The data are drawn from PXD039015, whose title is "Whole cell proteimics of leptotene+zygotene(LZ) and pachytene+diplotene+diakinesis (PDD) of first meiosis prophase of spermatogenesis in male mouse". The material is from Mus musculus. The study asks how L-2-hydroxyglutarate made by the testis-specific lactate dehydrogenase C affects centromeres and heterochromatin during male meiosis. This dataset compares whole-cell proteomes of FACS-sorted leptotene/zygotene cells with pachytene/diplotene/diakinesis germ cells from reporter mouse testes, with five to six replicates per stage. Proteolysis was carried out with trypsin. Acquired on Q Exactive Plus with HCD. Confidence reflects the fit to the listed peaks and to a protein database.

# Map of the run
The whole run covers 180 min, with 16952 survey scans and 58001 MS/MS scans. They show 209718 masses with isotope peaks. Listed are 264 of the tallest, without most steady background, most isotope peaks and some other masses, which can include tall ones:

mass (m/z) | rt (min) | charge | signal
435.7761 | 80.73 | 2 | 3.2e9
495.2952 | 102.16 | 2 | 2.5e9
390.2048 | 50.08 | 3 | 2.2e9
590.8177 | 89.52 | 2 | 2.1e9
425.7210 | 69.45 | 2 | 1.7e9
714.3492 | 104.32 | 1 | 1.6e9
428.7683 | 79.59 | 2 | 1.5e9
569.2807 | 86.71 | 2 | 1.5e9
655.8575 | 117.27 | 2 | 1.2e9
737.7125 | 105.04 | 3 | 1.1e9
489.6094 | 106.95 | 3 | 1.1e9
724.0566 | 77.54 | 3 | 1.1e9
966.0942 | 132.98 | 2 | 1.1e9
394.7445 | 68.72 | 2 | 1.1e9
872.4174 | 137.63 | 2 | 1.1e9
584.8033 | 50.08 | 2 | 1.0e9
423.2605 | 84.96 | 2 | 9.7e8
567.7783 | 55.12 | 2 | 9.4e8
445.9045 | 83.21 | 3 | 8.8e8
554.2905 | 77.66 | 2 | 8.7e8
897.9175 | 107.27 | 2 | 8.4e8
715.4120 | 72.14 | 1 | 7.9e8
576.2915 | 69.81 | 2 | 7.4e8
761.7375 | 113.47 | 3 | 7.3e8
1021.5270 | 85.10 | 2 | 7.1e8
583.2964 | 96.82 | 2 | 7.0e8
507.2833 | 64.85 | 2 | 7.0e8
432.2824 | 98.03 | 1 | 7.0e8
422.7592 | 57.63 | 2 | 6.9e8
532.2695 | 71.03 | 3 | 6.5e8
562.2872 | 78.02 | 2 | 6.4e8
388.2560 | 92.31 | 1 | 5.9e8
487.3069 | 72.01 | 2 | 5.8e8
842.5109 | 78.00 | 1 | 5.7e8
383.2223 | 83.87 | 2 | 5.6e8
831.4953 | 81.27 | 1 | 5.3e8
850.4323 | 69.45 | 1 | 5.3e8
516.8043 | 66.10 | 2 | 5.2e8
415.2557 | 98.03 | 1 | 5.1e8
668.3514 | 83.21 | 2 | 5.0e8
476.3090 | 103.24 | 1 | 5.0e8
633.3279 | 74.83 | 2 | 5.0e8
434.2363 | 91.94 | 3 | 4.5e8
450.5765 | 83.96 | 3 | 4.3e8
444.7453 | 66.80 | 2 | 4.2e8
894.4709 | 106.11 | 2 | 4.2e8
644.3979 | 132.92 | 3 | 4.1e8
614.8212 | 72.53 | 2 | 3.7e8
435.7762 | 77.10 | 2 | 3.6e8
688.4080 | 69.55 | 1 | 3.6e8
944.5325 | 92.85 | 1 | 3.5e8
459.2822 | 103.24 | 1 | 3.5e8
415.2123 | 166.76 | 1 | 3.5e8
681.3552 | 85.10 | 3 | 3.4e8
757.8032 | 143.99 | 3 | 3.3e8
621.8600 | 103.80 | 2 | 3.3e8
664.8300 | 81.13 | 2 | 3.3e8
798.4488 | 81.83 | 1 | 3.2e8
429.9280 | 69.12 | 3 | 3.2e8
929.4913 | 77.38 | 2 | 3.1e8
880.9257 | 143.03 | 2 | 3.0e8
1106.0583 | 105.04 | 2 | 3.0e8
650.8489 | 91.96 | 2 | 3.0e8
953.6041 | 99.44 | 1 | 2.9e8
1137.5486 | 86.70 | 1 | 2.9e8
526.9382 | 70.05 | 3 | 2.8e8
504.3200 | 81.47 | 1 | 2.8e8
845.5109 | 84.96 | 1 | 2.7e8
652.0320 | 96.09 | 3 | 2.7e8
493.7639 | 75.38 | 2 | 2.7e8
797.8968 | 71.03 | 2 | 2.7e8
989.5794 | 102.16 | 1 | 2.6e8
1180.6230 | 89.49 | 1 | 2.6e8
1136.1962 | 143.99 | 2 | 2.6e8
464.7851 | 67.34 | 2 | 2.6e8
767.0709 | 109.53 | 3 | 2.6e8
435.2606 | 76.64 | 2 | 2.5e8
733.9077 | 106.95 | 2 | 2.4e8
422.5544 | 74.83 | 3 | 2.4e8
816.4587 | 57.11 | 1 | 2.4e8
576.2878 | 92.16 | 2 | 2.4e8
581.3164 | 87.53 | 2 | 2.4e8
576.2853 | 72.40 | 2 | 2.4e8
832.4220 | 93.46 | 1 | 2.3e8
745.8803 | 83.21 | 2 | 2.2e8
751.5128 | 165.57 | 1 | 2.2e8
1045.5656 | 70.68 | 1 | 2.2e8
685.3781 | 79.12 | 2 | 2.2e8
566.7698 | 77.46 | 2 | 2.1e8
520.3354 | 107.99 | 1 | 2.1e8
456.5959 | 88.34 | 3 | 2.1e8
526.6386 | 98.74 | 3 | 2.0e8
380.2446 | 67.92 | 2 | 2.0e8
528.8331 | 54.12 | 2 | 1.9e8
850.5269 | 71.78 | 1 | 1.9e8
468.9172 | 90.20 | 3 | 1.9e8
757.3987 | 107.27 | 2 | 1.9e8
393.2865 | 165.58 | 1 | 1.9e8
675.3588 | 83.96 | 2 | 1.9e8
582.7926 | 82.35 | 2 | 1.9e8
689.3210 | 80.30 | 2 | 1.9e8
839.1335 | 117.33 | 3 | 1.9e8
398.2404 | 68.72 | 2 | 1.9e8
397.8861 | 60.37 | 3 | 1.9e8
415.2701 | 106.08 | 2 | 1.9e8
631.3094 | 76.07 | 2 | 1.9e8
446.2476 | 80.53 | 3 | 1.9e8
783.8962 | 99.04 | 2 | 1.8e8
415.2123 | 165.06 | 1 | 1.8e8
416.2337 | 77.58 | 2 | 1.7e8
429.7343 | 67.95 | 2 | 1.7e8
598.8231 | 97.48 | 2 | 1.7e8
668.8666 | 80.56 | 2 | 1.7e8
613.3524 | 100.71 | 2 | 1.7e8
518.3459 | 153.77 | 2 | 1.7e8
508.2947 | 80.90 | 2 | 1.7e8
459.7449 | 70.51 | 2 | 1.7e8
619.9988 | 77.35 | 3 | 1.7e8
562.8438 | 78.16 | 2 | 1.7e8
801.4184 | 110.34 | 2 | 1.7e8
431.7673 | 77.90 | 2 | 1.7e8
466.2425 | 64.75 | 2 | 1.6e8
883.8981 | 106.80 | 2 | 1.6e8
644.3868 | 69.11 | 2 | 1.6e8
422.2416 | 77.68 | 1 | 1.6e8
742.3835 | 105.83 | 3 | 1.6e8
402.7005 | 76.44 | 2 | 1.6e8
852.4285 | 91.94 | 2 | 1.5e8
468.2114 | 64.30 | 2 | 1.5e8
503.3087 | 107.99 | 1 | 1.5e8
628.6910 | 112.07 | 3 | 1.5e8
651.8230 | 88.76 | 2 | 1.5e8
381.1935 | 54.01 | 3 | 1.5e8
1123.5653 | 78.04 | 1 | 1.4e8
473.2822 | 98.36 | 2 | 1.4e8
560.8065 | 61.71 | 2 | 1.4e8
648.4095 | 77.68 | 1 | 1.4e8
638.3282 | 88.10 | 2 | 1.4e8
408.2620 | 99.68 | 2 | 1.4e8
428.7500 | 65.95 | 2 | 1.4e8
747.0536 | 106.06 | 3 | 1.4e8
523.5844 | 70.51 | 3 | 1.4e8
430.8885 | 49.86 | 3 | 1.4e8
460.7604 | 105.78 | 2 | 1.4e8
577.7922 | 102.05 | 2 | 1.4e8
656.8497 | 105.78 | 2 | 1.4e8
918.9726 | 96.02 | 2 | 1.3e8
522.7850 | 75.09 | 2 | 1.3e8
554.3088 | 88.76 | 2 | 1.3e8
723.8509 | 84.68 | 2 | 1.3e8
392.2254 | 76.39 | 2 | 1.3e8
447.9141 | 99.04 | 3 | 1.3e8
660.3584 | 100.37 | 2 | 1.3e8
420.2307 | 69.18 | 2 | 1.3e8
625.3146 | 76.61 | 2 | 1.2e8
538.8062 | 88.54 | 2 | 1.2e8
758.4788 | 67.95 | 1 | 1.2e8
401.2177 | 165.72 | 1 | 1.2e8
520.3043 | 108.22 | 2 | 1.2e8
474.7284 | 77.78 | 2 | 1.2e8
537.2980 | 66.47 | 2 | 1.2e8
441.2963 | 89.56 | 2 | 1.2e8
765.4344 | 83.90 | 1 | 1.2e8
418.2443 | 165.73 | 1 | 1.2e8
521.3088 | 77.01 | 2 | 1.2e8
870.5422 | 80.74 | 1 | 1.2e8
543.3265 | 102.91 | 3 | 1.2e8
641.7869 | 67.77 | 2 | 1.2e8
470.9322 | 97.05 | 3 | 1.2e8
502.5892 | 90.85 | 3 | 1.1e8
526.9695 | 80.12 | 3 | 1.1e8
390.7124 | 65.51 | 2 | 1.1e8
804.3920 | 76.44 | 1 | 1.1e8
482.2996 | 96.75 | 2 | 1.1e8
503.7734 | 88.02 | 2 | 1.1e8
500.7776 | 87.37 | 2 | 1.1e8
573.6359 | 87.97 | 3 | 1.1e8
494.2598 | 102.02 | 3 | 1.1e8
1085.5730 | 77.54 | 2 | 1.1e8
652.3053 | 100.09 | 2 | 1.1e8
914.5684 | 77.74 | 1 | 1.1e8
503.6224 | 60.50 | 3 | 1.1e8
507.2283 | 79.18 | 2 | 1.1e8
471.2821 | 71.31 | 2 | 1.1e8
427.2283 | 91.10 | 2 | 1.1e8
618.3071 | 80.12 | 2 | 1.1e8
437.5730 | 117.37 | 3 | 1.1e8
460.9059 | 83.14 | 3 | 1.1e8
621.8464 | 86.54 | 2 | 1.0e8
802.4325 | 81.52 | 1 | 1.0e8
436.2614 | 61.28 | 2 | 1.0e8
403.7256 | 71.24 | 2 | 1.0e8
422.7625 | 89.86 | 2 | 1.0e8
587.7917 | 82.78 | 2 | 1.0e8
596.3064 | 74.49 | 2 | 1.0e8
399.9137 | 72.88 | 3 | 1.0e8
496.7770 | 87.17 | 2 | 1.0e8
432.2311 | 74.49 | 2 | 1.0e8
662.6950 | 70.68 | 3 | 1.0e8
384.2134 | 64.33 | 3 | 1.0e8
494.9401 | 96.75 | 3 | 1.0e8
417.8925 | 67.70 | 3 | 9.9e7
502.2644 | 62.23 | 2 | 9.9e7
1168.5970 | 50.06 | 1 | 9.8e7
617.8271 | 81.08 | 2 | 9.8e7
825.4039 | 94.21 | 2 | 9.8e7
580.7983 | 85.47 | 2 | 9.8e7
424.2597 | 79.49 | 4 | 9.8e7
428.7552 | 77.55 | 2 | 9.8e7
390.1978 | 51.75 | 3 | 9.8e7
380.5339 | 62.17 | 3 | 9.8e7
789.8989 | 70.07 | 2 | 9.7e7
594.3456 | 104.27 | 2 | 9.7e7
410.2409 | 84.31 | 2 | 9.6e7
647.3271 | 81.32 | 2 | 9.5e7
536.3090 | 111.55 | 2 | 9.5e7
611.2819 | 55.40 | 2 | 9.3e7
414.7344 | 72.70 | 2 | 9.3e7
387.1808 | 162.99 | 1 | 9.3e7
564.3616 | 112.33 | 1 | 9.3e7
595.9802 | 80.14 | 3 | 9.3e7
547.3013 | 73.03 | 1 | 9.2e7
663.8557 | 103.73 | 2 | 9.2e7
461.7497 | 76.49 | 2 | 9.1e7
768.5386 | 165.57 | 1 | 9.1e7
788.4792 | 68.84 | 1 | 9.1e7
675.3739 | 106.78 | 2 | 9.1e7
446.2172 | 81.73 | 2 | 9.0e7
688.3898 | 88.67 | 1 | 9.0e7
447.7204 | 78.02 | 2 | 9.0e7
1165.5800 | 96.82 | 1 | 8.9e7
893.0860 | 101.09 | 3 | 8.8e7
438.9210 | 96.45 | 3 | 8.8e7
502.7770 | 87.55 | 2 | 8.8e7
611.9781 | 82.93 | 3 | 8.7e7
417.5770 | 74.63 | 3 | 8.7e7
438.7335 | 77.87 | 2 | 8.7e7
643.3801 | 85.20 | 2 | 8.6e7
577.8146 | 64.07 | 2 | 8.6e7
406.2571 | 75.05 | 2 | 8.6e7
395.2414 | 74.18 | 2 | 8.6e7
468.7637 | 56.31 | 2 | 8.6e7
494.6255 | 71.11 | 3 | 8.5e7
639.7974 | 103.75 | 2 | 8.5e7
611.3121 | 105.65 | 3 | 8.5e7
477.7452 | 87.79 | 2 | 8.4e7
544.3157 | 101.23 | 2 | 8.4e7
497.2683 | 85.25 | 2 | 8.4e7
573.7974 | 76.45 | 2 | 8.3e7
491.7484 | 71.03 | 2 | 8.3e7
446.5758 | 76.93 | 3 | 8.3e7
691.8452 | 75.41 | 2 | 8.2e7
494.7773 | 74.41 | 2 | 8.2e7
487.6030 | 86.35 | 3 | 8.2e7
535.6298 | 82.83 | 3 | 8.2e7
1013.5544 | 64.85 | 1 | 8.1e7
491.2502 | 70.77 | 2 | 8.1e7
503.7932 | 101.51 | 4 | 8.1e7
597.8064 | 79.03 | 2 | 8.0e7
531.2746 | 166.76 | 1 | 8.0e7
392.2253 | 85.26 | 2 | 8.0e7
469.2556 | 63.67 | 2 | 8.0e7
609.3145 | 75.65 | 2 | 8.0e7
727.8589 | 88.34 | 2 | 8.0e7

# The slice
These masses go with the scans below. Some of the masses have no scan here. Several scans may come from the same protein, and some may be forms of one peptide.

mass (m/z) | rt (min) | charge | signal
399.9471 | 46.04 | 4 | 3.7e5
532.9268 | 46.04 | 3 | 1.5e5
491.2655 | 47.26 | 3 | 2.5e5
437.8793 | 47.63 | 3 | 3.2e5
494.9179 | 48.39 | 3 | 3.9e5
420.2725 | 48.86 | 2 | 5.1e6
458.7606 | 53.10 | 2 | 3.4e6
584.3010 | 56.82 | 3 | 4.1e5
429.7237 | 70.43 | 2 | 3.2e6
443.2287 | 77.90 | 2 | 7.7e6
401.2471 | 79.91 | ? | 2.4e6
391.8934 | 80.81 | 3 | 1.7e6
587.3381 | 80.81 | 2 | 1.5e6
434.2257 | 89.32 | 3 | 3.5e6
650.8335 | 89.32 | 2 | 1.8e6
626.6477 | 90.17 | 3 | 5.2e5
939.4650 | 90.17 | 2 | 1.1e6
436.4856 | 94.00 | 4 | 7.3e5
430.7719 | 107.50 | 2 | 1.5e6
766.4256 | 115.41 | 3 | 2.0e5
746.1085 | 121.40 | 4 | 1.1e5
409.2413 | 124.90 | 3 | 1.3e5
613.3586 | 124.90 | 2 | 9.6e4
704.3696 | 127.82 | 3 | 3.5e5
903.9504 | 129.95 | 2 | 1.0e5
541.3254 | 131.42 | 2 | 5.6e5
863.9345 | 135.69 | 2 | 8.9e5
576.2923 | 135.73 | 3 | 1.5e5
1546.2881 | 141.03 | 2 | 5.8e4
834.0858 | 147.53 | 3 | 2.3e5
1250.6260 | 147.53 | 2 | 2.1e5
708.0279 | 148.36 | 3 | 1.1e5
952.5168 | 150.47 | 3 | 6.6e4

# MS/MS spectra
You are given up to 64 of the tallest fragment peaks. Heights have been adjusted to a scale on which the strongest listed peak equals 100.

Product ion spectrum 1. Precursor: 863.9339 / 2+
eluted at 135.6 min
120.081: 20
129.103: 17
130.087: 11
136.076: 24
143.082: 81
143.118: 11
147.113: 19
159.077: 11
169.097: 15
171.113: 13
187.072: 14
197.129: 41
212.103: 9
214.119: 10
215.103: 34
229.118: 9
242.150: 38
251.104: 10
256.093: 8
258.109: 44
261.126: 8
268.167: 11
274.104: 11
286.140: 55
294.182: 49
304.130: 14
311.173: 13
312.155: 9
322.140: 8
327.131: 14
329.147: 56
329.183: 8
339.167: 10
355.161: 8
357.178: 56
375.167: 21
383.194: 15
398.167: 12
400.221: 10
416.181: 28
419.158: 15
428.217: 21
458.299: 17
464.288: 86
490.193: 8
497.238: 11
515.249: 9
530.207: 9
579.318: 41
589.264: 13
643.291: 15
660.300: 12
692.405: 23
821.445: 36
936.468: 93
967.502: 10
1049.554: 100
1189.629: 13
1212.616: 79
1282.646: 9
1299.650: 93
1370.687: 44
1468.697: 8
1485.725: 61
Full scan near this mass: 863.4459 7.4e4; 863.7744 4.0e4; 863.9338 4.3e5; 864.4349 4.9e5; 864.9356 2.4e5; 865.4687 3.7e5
Explained peaks:
147.113 → y1
294.182 → y2
464.288 → y4
579.318 → y5
692.405 → y6
821.445 → y7
936.468 → y8
1049.554 → y9
1212.616 → y10
1299.650 → y11
1370.687 → y12
1485.725 → y13
143.082 → b2
242.150 → b3
357.178 → b4
428.217 → b5
515.249 → b6
129.103 → y1-18
130.087 → y1-17
1468.697 → y13-17
339.167 → b4-18
497.238 → b6-18
660.300 → b7-18
329.183 → a4
400.221 → a5
143.118 → internal AV-28
159.077 → internal AS
171.113 → internal AV
187.072 → internal DA
215.103 → internal VD
229.118 → internal ID
251.104 → internal SY
256.093 → internal DAS-18
274.104 → internal DAS
286.140 → internal AVD
304.130 → internal ASY-18
322.140 → internal ASY
120.081 → imm(F)
136.076 → imm(Y)
Sequence: AAVDASYIDEIDGLFK - near certain, 99%
From: Testis-expressed protein 12 (Tex12, Q9CR81)

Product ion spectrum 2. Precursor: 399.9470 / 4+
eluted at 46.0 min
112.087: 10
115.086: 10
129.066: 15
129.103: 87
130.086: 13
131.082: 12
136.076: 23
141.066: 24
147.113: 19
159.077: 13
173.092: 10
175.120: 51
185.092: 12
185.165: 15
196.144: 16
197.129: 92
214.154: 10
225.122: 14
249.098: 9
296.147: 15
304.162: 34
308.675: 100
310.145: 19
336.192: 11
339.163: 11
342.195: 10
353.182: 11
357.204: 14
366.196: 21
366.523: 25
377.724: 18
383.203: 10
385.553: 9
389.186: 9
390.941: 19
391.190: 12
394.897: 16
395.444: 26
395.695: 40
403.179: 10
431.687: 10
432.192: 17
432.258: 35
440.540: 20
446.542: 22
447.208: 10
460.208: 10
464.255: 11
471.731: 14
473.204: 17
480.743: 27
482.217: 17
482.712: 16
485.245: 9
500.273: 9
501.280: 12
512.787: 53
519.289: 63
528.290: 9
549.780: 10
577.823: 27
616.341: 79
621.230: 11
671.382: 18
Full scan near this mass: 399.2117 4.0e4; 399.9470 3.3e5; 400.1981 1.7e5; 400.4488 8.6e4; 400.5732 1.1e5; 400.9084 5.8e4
Explained peaks:
175.120 → y1
304.162 → y2
432.258 → y3
519.289 → y4
616.341 → y5
308.675 → y5^2
480.743 → y9^2
501.280 → y4-18
471.731 → y9-18^2
225.122 → b2-17
353.182 → b3-18
310.145 → b5-18^2
403.179 → b7-18^2
431.687 → b8-18^2
214.154 → a2
395.444 → precursor-18^4
395.695 → precursor-17^4
131.082 → internal GT-28
141.066 → internal GT-18
159.077 → internal GT
185.092 → internal PS
112.087 → imm(R-17)
Sequence: QLEEHGEGTPSKER - near certain, 99%
From: 28S rRNA (cytosine-C(5))-methyltransferase (Nsun5, Q8K4F6)

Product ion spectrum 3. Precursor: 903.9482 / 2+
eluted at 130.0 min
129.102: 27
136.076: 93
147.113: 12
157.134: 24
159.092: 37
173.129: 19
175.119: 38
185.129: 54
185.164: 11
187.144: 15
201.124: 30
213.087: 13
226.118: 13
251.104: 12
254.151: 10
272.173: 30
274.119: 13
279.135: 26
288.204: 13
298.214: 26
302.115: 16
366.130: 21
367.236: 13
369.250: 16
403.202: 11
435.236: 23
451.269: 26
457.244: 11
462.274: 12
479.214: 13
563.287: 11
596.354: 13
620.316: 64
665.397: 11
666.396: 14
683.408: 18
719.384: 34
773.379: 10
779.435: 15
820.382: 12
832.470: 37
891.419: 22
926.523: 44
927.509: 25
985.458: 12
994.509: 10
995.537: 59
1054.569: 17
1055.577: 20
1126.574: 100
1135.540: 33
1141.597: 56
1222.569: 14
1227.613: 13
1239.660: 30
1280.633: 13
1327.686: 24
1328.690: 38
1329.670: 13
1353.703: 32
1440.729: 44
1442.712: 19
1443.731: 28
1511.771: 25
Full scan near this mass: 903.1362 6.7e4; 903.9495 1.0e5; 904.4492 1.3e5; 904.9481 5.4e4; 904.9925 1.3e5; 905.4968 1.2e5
Explained peaks:
175.119 → y1
288.204 → y2
451.269 → y3
665.397 → y5
779.435 → y6
926.523 → y7
1054.569 → y8
1141.597 → y9
1327.686 → y10
1442.712 → y11
201.124 → b2
479.214 → b4
173.129 → a2
366.130 → internal SYD
136.076 → imm(Y)
159.092 → imm(W)
666.396 → y5 iso1
1055.577 → y8 iso1
1328.690 → y10 iso1
Sequence: LSYDWSQFNTLYLR picked at isotope +1 - near certain, 99%
From: Complex I intermediate-associated protein 30, mitochondrial (Ndufaf1, Q9CWX2)

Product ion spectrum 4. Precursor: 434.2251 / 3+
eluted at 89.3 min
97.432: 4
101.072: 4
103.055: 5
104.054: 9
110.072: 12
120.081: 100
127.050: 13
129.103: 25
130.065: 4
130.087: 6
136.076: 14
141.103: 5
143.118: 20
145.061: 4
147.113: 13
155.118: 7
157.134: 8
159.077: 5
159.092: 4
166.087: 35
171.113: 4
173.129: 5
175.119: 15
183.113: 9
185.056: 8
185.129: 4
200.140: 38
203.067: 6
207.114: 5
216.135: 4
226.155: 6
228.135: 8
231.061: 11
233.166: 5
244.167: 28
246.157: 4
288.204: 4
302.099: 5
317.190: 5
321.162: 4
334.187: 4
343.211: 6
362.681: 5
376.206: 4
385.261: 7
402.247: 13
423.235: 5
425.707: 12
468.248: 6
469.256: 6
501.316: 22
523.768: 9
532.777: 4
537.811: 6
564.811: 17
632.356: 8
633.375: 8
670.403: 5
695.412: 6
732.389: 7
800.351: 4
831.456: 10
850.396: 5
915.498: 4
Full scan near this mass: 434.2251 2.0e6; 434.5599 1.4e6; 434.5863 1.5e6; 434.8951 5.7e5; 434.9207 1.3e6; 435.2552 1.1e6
Explained peaks:
175.119 → y1
288.204 → y2
402.247 → y3
501.316 → y4
632.356 → y5
915.498 → y7
564.811 → y9^2
800.351 → b7
145.061 → a2
104.054 → imm(M)
159.092 → imm(W)
Sequence: GDGRPWMVNIR - near certain, 99%
From: Complex I intermediate-associated protein 30, mitochondrial (Ndufaf1, Q9CWX2)

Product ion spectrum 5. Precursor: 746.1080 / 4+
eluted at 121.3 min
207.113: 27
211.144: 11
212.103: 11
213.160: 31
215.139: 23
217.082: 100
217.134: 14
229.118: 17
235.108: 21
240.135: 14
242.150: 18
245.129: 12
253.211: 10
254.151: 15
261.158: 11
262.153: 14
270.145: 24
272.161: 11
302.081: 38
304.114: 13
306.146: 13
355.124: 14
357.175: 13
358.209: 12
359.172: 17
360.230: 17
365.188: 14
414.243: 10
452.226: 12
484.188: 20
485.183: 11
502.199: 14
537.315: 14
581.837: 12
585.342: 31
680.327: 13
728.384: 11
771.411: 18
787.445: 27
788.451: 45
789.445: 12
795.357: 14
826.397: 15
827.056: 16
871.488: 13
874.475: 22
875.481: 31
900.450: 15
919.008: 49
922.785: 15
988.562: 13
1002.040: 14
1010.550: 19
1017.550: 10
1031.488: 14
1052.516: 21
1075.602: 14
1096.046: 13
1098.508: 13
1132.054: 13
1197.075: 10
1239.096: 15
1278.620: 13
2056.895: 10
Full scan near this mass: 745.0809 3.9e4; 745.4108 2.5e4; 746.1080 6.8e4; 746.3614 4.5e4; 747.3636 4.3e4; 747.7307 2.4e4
Explained peaks:
365.188 → y3
680.327 → y6
795.357 → y7
1239.096 → y22^2
826.397 → y22^3
217.082 → b2
304.114 → b3
Sequence: SESSLSEASGLFYKEEALEKDLSDMSK picked at isotope +1 - toss-up, 60%
From: Testis-expressed protein 12 (Tex12, Q9CR81), if the peptide is right

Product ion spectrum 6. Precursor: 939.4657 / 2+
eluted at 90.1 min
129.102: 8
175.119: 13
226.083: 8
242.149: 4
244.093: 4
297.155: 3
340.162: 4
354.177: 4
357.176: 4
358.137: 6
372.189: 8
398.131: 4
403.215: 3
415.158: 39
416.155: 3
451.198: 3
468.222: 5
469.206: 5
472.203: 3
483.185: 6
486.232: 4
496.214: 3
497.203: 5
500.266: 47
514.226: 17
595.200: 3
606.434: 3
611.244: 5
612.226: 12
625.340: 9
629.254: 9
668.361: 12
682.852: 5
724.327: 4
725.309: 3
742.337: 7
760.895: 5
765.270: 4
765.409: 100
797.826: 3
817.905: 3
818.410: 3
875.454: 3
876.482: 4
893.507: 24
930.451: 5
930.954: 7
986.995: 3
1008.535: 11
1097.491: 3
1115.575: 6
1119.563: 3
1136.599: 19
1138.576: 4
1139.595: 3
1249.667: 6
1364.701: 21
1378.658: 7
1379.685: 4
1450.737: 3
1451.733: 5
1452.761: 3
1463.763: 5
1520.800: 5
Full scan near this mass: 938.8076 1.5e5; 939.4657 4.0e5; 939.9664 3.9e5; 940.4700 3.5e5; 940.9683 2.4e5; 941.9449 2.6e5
Explained peaks:
175.119 → y1
403.215 → y3
500.266 → y4
668.361 → y6
765.409 → y7
893.507 → y8
1008.535 → y9
1136.599 → y10
1249.667 → y11
625.340 → y11^2
1364.701 → y12
682.852 → y12^2
1463.763 → y13
1520.800 → y14
760.895 → y14^2
817.905 → y15^2
244.093 → b2
358.137 → b3
415.158 → b4
514.226 → b5
629.254 → b6
742.337 → b7
1378.658 → b13
876.482 → y8-17
1119.563 → y10-17
226.083 → b2-18
398.131 → b4-17
496.214 → b5-18
497.203 → b5-17
611.244 → b6-18
612.226 → b6-17
724.327 → b7-18
725.309 → b7-17
486.232 → a5
930.451 → precursor-18^2
930.954 → precursor-17^2
242.149 → internal IQ
357.176 → internal DIQ
372.189 → internal QDK
472.203 → internal DIQD
818.410 → y15^2 iso1
Sequence: [+42.0106]-SNNGVDIQDKPPAPPMR - near certain, 99%
From: Serine/threonine-protein kinase PAK 1 (Pak1, O88643)

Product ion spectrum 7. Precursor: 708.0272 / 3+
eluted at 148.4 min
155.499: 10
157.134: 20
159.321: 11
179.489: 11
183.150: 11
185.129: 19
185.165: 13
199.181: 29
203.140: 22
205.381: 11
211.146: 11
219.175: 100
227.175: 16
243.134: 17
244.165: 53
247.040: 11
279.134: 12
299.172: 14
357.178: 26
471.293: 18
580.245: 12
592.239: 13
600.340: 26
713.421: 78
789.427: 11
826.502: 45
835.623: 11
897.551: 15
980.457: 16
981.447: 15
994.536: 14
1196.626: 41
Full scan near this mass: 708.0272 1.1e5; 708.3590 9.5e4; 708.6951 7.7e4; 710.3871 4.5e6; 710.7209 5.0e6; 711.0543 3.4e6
Explained peaks:
244.165 → y2
471.293 → y4
600.340 → y5
713.421 → y6
826.502 → y7
897.551 → y8
227.175 → b2
980.457 → b9
199.181 → a2
157.134 → internal AI-28
183.150 → internal LP-28
185.129 → internal AI
211.146 → internal LP
243.134 → internal IE
299.172 → internal NAI
357.178 → internal IEN
Sequence: ILDM[+15.9949]GFADTMNAIIENLPK - toss-up, 55%; ILDMGFADTM[+15.9949]NAIIENLPK - long shot, 35%
Too few site-determining ions to place the modification firmly.
From: Probable ATP-dependent RNA helicase DDX10 (Ddx10, Q80Y44)

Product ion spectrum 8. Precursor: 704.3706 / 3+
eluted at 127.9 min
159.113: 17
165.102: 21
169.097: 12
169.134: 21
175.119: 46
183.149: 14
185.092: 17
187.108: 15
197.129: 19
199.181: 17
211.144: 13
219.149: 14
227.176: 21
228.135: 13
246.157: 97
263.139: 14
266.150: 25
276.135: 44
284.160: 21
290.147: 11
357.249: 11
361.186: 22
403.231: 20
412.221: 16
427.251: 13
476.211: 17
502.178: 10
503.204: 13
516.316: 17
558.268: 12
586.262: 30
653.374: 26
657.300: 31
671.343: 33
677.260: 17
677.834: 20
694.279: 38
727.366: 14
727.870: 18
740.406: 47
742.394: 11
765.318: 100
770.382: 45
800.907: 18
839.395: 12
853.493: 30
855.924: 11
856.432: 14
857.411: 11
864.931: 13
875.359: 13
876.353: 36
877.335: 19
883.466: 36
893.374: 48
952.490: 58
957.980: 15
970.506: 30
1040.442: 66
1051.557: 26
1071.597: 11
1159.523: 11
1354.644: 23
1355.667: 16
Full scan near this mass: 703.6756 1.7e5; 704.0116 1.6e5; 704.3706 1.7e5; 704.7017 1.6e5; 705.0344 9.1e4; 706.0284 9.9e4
Explained peaks:
175.119 → y1
290.147 → y2
403.231 → y3
516.316 → y4
653.374 → y5
740.406 → y6
853.493 → y7
427.251 → y7^2
1354.644 → y12
677.834 → y12^2
727.366 → y13^2
800.907 → y14^2
864.931 → y15^2
957.980 → y17^2
671.343 → y18^3
197.129 → b2
284.160 → b3
1159.523 → b11
855.924 → y15-18^2
856.432 → y15-17^2
266.150 → b3-18
169.134 → a2
412.221 → internal PSVQ
727.870 → y13^2 iso1
Sequence: VPSVQFVGDDDVLSHILDR - very likely, 90%
From: Origin recognition complex subunit 2 (Orc2, Q60862)

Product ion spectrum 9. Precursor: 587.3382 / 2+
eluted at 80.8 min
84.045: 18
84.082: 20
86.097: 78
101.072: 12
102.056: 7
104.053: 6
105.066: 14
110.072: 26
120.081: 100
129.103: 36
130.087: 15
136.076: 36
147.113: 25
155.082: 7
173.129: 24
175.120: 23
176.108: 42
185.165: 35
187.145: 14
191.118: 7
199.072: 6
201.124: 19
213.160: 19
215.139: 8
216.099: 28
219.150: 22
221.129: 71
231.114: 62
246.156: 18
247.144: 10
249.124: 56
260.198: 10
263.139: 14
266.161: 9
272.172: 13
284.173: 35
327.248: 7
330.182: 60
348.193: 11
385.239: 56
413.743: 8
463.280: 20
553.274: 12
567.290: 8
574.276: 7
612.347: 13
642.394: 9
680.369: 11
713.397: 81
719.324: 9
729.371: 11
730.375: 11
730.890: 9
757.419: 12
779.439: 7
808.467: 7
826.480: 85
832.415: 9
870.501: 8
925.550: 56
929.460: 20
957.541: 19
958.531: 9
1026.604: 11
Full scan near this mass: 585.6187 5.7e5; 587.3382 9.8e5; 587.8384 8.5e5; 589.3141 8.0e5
Explained peaks:
147.113 → y1
284.173 → y2
612.347 → y5
713.397 → y6
826.480 → y7
413.743 → y7^2
925.550 → y8
463.280 → y8^2
1026.604 → y9
249.124 → b2
348.193 → b3
129.103 → y1-18
130.087 → y1-17
266.161 → y2-18
808.467 → y7-18
231.114 → b2-18
330.182 → b3-18
221.129 → a2
173.129 → internal TV-28
185.165 → internal VI-28
187.145 → internal IT-28
201.124 → internal TV
213.160 → internal VI
215.139 → internal IT
84.082 → imm(K-17)
86.097 → imm(L/I)
110.072 → imm(H)
120.081 → imm(F)
Sequence: FTVITNTLHK - near certain, 99%
From: Testis-expressed protein 12 (Tex12, Q9CR81)
Looks chimeric with: SQSIDTPGVIR [z=2] - y1 175.120, b2 216.099, y6 642.394, y7 757.419, y8 870.501, y9 957.541

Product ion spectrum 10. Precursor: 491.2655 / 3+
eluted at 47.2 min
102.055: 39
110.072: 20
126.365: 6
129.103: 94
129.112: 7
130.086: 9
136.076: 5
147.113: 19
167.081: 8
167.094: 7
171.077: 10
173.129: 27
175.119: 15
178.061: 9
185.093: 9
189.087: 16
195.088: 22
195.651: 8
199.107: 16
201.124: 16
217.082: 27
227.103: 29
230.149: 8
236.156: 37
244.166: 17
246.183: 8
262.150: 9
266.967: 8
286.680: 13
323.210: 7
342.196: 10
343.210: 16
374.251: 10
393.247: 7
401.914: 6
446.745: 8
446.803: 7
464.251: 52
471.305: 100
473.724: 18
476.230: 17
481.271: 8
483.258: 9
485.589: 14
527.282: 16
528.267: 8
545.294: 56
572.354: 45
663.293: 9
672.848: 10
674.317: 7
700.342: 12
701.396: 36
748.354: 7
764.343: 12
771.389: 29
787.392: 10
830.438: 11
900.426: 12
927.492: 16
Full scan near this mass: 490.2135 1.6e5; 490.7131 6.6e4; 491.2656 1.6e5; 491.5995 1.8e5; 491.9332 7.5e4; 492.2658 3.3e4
Explained peaks:
147.113 → y1
374.251 → y3
471.305 → y4
236.156 → y4^2
572.354 → y5
286.680 → y5^2
701.396 → y6
830.438 → y7
927.492 → y8
464.251 → y8^2
230.149 → b2
545.294 → b5
771.389 → b7
900.426 → b8
129.103 → y1-18
130.086 → y1-17
342.196 → y6-18^2
527.282 → b5-18
528.267 → b5-17
485.589 → precursor-17^3
173.129 → internal TV-28
189.087 → internal TD-28
199.107 → internal TP
201.124 → internal TV
217.082 → internal TD
227.103 → internal PE
102.055 → imm(E)
129.112 → imm(R)
Sequence: KTVTDPEETPARK - near certain, 99%
From: Splicing regulator SDE2 (Sde2, Q8K1J5)

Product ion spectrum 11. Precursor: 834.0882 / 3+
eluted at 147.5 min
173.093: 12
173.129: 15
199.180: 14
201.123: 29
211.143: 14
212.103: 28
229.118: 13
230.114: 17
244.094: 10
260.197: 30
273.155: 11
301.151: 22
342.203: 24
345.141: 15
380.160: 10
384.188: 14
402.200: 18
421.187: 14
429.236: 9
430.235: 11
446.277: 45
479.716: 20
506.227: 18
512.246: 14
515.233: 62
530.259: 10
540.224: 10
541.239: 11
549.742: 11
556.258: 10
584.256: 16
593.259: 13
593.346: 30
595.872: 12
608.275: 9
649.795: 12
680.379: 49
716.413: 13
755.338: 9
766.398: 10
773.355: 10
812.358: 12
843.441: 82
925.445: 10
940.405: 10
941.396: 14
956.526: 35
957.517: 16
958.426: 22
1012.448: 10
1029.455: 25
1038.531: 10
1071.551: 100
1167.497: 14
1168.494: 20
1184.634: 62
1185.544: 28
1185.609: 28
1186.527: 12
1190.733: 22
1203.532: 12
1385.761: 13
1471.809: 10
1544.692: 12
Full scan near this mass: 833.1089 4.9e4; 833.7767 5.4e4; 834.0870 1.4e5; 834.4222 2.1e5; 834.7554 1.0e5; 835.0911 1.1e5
Explained peaks:
260.197 → y2
446.277 → y3
593.346 → y4
680.379 → y5
843.441 → y6
956.526 → y7
1071.551 → y8
1184.634 → y9
173.093 → b2
230.114 → b3
301.151 → b4
402.200 → b5
530.259 → b6
958.426 → b10
1029.455 → b11
1203.532 → b13
212.103 → b3-18
384.188 → b5-18
512.246 → b6-18
755.338 → b8-18
940.405 → b10-18
941.396 → b10-17
273.155 → a4
173.129 → internal SL-28
201.123 → internal SL
229.118 → internal LD
244.094 → internal QD
342.203 → internal LLD
421.187 → internal SFW
429.236 → internal SLLD
584.256 → internal YSFW
Sequence: ATGATQQDANASSLLDIYSFWLK - near certain, 99%
From: EG331392 protein (Gm5124, B2RQA0)

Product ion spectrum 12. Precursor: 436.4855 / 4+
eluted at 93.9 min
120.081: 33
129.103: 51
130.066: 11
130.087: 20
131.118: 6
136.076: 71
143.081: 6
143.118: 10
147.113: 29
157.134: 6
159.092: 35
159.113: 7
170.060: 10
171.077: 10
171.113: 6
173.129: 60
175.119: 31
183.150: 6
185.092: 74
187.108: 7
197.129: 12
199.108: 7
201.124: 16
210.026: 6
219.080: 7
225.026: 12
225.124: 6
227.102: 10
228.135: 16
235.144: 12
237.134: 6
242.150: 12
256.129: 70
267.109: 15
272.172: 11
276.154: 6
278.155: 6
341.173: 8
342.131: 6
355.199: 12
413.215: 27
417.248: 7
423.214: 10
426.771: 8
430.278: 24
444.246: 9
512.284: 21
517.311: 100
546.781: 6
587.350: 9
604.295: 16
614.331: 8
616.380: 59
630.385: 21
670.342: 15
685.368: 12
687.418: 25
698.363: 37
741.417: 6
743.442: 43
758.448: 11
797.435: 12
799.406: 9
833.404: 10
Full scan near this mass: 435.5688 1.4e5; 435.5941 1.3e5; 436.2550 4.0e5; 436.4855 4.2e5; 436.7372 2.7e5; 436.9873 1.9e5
Explained peaks:
147.113 → y1
276.154 → y2
413.215 → y3
512.284 → y4
698.363 → y5
797.435 → y6
201.124 → b2
129.103 → y1-18
130.087 → y1-17
341.173 → y5-17^2
173.129 → a2
342.131 → internal DPE
423.214 → internal WVH
444.246 → internal SLKD
136.076 → imm(Y)
159.092 → imm(W)
Sequence: LSLKDPEYVWVHEK - near certain, 99%
From: Probable ATP-dependent RNA helicase DDX10 (Ddx10, Q80Y44)

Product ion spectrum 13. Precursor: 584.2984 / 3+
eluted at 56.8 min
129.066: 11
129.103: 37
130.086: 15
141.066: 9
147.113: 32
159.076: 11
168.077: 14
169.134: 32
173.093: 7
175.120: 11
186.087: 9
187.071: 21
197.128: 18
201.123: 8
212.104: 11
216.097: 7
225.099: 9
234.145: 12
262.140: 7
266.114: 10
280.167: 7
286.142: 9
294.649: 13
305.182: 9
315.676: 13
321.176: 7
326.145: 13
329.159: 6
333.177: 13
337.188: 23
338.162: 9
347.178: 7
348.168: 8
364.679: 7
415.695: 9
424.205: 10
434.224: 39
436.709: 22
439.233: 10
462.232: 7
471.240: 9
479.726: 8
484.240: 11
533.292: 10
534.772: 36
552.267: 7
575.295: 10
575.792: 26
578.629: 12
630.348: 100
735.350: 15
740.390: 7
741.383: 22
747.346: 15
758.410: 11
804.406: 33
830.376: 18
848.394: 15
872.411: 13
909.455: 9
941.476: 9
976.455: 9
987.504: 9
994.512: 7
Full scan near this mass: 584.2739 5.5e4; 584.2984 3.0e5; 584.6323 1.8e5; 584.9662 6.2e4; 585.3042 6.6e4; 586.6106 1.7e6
Explained peaks:
147.113 → y1
262.140 → y2
333.177 → y3
434.224 → y4
533.292 → y5
630.348 → y6
315.676 → y6^2
758.410 → y7
987.504 → y9
186.087 → b2
129.103 → y1-18
130.086 → y1-17
740.390 → y7-18
741.383 → y7-17
168.077 → b2-18
266.114 → b3-17
294.649 → b6-18^2
338.162 → b7-18^2
747.346 → b8-17
848.394 → b9-17
424.205 → b9-18^2
976.455 → b10-17
552.267 → b11-18^2
141.066 → internal SA-18
159.076 → internal SA
169.134 → internal PV-28
173.093 → internal AT
187.071 → internal AD
197.128 → internal PV
201.123 → internal VT
225.099 → internal SH
484.240 → internal PVTAD
Sequence: QGPVSHSATQQPVTADK - near certain, 99%
From: WW domain-containing adapter protein with coiled-coil (Wac, Q924H7)

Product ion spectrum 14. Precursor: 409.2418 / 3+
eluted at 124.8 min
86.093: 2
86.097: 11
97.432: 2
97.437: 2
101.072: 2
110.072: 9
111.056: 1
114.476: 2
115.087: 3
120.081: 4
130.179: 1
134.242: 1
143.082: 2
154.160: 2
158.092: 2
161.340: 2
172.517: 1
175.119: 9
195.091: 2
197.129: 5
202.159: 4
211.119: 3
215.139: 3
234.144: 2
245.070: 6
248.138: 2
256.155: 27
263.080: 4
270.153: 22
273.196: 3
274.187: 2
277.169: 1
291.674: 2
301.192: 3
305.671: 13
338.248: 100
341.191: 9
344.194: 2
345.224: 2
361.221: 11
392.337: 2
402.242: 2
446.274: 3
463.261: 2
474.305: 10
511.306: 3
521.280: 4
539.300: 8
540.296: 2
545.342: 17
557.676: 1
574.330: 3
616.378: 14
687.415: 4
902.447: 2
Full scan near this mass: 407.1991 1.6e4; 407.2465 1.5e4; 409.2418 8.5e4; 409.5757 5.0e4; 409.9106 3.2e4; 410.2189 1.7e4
Explained peaks:
175.119 → y1
274.187 → y2
361.221 → y3
474.305 → y4
545.342 → y5
616.378 → y6
305.671 → b6^2
341.191 → b7^2
158.092 → y1-17
344.194 → y3-17
86.097 → imm(L/I)
Sequence: PPRSATAALSVR - very likely, 90%

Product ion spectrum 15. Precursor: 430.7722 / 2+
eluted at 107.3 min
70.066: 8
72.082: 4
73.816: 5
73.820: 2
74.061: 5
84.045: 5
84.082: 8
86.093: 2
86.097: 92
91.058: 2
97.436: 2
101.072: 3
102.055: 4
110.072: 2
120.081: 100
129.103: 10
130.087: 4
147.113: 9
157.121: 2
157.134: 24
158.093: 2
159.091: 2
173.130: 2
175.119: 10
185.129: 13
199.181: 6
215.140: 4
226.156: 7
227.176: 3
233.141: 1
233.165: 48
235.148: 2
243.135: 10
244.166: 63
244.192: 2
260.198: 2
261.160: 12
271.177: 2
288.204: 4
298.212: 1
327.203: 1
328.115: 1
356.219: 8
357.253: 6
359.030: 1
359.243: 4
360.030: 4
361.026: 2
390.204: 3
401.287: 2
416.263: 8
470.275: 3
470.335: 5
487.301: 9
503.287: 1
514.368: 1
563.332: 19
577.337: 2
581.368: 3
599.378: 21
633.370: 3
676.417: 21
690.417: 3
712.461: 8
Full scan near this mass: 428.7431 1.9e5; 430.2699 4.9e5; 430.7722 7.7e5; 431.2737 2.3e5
Explained peaks:
175.119 → y1
288.204 → y2
416.263 → y3
563.332 → y4
676.417 → y5
185.129 → b2
298.212 → b3
158.093 → y1-17
271.177 → y2-17
157.134 → a2
199.181 → internal LL-28
227.176 → internal LL
233.165 → internal LF-28
261.160 → internal LF
84.045 → imm(Q-17)
86.097 → imm(L/I)
101.072 → imm(Q)
120.081 → imm(F)
Sequence: ALLFQLR - very likely, 85%
From: AP-5 complex subunit mu-1 (Ap5m1, Q8BJ63)

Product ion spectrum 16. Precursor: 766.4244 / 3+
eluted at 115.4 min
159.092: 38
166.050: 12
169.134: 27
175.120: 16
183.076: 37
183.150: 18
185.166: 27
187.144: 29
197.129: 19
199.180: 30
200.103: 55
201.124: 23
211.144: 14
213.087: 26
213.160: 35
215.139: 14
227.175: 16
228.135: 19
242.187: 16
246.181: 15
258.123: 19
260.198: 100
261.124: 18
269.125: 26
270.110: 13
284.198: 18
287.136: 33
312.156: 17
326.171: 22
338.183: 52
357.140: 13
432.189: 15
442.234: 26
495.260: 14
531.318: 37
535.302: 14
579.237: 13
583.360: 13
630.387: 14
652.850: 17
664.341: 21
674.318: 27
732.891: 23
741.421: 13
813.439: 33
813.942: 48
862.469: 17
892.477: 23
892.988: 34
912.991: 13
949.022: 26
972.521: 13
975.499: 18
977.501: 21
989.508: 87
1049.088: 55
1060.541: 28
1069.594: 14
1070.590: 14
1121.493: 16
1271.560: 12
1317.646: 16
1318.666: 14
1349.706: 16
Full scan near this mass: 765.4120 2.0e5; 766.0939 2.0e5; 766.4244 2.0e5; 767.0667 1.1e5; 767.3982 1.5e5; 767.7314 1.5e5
Explained peaks: -
Sequence: no peptide assigned

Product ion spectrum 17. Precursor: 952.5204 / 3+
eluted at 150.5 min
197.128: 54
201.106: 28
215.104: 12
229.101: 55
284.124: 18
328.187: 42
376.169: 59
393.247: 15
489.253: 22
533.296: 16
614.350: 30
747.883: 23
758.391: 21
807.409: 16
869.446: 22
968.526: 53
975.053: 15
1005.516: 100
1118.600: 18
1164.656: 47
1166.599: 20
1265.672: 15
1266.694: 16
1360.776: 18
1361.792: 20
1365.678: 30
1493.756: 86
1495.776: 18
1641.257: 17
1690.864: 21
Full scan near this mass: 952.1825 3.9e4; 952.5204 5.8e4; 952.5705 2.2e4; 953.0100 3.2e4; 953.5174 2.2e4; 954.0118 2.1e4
Explained peaks:
807.409 → y7
1005.516 → y9
1118.600 → y10
1265.672 → y11
1493.756 → y13
197.128 → b2
393.247 → b4
758.391 → b7
968.526 → b9
1164.656 → b11
1360.776 → b13
201.106 → internal MP-28
229.101 → internal MP
376.169 → internal PMF
489.253 → internal PMFL
Sequence: VPVPFSMPIPVPVPMFLPTTLESTEK picked at isotope +2 - very likely, 90%
From: Zinc finger MYM-type protein 3 (Zmym3, Q9JLM4)

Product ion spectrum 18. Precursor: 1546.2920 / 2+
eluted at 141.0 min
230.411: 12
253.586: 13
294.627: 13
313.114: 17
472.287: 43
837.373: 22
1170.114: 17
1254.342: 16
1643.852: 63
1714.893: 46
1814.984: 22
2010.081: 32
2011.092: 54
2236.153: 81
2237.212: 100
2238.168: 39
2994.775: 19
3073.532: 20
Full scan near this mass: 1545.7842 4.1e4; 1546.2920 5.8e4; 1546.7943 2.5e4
Explained peaks:
472.287 → y4
1643.852 → y14
1714.893 → y15
2010.081 → y18
313.114 → b3-18
837.373 → b7-18
2011.092 → y18 iso1
Sequence: NDTFYLTPEPVVAPNSPIWYSVQPISR picked at isotope +1 - toss-up, 60%
From: Transcriptional regulator QRICH1 (Qrich1, Q3UA37), if the peptide is right

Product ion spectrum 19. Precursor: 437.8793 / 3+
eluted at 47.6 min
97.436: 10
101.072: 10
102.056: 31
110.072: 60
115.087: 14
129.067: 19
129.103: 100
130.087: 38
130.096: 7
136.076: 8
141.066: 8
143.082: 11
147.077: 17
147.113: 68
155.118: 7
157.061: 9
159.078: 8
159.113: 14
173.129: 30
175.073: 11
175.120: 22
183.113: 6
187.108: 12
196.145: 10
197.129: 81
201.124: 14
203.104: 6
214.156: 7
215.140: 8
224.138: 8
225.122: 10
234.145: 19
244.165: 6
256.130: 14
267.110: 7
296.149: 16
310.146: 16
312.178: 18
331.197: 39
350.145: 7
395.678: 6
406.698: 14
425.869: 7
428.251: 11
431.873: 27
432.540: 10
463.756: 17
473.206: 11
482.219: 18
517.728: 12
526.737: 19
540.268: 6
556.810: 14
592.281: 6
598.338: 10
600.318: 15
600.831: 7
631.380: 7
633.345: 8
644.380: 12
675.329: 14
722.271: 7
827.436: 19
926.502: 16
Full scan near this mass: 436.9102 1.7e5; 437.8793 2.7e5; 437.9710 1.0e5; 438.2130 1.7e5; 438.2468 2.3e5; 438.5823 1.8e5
Against scan 2, this peptide measures about 285.14 Da lighter. Moved by the same mass: that scan's y3 to 147.113 (y1 here), y4 to 234.145 (y2 here), y5 to 331.197 (y3 here).
Explained peaks:
147.113 → y1
234.145 → y2
331.197 → y3
675.329 → y7
406.698 → y8^2
592.281 → y11^2
129.103 → y1-18
130.087 → y1-17
526.737 → y10-18^2
224.138 → b2-18
225.122 → b2-17
482.219 → b4-18
310.146 → b5-18^2
101.072 → a1
214.156 → a2
431.873 → precursor-18^3
256.130 → internal GTP
102.056 → imm(E)
110.072 → imm(H)
Sequence: QLEEHGEGTPSK - near certain, 99%
From: 28S rRNA (cytosine-C(5))-methyltransferase (Nsun5, Q8K4F6)

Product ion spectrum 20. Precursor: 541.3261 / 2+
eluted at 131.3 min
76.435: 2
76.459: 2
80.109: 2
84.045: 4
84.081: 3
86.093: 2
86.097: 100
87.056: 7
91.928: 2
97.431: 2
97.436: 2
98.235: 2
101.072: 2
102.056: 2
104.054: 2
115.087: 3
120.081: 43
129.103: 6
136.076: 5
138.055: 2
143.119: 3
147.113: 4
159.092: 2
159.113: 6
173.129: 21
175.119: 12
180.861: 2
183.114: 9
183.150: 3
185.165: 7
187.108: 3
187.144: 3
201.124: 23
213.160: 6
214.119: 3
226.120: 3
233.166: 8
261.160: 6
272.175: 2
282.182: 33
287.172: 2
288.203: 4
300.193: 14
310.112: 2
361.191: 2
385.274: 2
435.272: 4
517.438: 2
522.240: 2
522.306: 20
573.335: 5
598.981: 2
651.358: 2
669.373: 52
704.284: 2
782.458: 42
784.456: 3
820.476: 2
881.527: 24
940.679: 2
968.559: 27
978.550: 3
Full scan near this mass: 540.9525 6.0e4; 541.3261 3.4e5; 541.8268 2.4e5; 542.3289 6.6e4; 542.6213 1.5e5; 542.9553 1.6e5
Explained peaks:
175.119 → y1
288.203 → y2
435.272 → y3
522.306 → y4
669.373 → y5
782.458 → y6
881.527 → y7
968.559 → y8
201.124 → b2
300.193 → b3
651.358 → y5-18
183.114 → b2-18
282.182 → b3-18
173.129 → a2
159.113 → internal SV-28
185.165 → internal VL-28
187.108 → internal SV
213.160 → internal VL
233.166 → internal LF-28
261.160 → internal LF
86.097 → imm(L/I)
120.081 → imm(F)
Sequence: ISVLFSFLR - near certain, 99%
From: Probable ATP-dependent RNA helicase DDX10 (Ddx10, Q80Y44)

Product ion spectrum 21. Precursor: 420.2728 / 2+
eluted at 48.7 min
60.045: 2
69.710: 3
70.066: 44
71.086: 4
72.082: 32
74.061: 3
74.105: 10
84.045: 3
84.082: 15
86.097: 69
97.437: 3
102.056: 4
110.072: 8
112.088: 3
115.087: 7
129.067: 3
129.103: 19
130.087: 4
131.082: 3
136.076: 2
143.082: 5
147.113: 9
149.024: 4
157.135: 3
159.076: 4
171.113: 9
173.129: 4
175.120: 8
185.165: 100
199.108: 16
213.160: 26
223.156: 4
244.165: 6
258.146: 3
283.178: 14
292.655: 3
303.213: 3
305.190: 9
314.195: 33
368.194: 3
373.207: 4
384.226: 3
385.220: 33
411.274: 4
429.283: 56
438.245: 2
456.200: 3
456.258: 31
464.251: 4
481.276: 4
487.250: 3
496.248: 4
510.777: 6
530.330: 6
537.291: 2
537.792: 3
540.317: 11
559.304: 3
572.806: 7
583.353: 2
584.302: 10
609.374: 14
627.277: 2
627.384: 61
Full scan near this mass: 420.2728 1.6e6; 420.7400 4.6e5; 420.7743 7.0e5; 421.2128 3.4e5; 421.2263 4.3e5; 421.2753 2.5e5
Explained peaks:
147.113 → y1
429.283 → y4
530.330 → y5
627.384 → y6
314.195 → y6^2
213.160 → b2
129.103 → y1-18
130.087 → y1-17
411.274 → y4-18
609.374 → y6-18
305.190 → y6-18^2
185.165 → a2
171.113 → internal PT-28
199.108 → internal PT
283.178 → internal PGK
384.226 → internal TPGK
481.276 → internal PTPGK
70.066 → imm(P)
72.082 → imm(V)
74.061 → imm(T)
84.082 → imm(K-17)
86.097 → imm(L/I)
Sequence: VIPTPGKK - toss-up, 60%

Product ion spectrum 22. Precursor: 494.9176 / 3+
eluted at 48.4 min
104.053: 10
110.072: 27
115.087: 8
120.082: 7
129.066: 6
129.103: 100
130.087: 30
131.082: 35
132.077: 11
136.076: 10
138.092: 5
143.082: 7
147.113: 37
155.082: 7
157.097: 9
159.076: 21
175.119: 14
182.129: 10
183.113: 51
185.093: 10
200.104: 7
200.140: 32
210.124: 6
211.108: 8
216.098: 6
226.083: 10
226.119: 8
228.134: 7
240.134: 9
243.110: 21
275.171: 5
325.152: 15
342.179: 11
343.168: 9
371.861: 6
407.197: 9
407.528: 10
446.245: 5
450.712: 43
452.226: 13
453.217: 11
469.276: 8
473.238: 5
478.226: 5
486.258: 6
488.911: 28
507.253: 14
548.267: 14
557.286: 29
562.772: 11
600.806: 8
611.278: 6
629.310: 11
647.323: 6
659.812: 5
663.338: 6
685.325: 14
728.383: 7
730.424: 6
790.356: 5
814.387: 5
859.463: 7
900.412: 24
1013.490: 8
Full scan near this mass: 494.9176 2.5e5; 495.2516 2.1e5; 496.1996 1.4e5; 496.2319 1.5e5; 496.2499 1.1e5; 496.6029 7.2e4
Explained peaks:
147.113 → y1
548.267 → y5
685.325 → y6
343.168 → y6^2
407.197 → y8^2
900.412 → y9
450.712 → y9^2
1013.490 → y10
507.253 → y10^2
228.134 → b2
342.179 → b3
129.103 → y1-18
130.087 → y1-17
562.772 → y11-17^2
210.124 → b2-18
211.108 → b2-17
325.152 → b3-17
452.226 → b4-18
453.217 → b4-17
659.812 → b13-18^2
200.140 → a2
488.911 → precursor-18^3
129.066 → internal GA
216.098 → internal NT
243.110 → internal NQ
110.072 → imm(H)
Sequence: QVNQISGAHNTADK - near certain, 99%
From: Denticleless protein homolog (Dtl, Q3TLR7)

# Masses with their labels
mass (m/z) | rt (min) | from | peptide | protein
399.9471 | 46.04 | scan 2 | QLEEHGEGTPSKER | Nsun5
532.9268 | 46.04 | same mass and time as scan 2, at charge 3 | QLEEHGEGTPSKER | Nsun5
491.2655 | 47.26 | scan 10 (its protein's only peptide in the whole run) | KTVTDPEETPARK | Sde2 (rests on one peptide)
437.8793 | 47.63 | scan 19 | QLEEHGEGTPSK | Nsun5
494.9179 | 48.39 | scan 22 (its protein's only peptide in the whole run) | QVNQISGAHNTADK | Dtl (rests on one peptide)
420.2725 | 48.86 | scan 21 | VIPTPGKK (uncertain) | -
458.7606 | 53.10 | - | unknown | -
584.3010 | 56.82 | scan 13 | QGPVSHSATQQPVTADK | Wac
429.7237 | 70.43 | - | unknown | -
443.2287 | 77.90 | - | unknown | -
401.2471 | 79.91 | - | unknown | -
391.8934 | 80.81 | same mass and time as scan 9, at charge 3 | FTVITNTLHK | Tex12
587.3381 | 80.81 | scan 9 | FTVITNTLHK | Tex12
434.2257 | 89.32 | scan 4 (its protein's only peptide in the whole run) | GDGRPWMVNIR | Ndufaf1 (rests on one peptide)
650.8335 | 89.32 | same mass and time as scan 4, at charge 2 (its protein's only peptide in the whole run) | GDGRPWMVNIR | Ndufaf1 (rests on one peptide)
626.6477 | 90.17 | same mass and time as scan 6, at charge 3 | [+42.0106]-SNNGVDIQDKPPAPPMR | Pak1
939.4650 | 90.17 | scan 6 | [+42.0106]-SNNGVDIQDKPPAPPMR | Pak1
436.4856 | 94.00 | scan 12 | LSLKDPEYVWVHEK | Ddx10
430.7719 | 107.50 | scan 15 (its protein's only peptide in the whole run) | ALLFQLR | Ap5m1 (rests on one peptide)
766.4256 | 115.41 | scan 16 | unknown | -
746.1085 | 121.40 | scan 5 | SESSLSEASGLFYKEEALEKDLSDMSK picked at isotope +1 (uncertain) | Tex12, if the peptide is right
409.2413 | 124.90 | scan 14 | PPRSATAALSVR | -
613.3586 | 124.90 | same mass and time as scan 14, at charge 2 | PPRSATAALSVR | -
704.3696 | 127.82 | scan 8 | VPSVQFVGDDDVLSHILDR | Orc2
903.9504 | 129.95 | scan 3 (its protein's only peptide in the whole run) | LSYDWSQFNTLYLR picked at isotope +1 | Ndufaf1 (rests on one peptide)
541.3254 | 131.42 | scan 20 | ISVLFSFLR | Ddx10
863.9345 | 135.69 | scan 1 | AAVDASYIDEIDGLFK | Tex12
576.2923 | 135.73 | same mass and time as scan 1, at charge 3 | AAVDASYIDEIDGLFK | Tex12
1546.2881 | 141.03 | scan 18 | NDTFYLTPEPVVAPNSPIWYSVQPISR picked at isotope +1 (uncertain) | Qrich1, if the peptide is right
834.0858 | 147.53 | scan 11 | ATGATQQDANASSLLDIYSFWLK | EG331392 protein (B2RQA0)
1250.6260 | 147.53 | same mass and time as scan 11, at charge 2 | ATGATQQDANASSLLDIYSFWLK | EG331392 protein (B2RQA0)
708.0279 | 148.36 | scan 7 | ILDM[+15.9949]GFADTMNAIIENLPK (site uncertain) | Ddx10
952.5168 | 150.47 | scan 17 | VPVPFSMPIPVPVPMFLPTTLESTEK picked at isotope +2 | Zmym3

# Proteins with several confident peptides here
- Scans 1 and 9: 2 peptides of Testis-expressed protein 12 (Tex12, Q9CR81). These scans cover residues 79-94 and 114-123 of its 123 residues. Scan 5 may belong here too.
- Scans 2 and 19: 2 peptides of 28S rRNA (cytosine-C(5))-methyltransferase (Nsun5, Q8K4F6). These scans cover residues 317-330 of its 465 residues.
- Scans 3 and 4: 2 peptides of Complex I intermediate-associated protein 30, mitochondrial (Ndufaf1, Q9CWX2). These scans cover residues 199-212 and 215-225 of its 328 residues.
- Scans 7, 12 and 20: 3 peptides of Probable ATP-dependent RNA helicase DDX10 (Ddx10, Q80Y44). These scans cover residues 227-245, 266-279 and 301-309 of its 875 residues.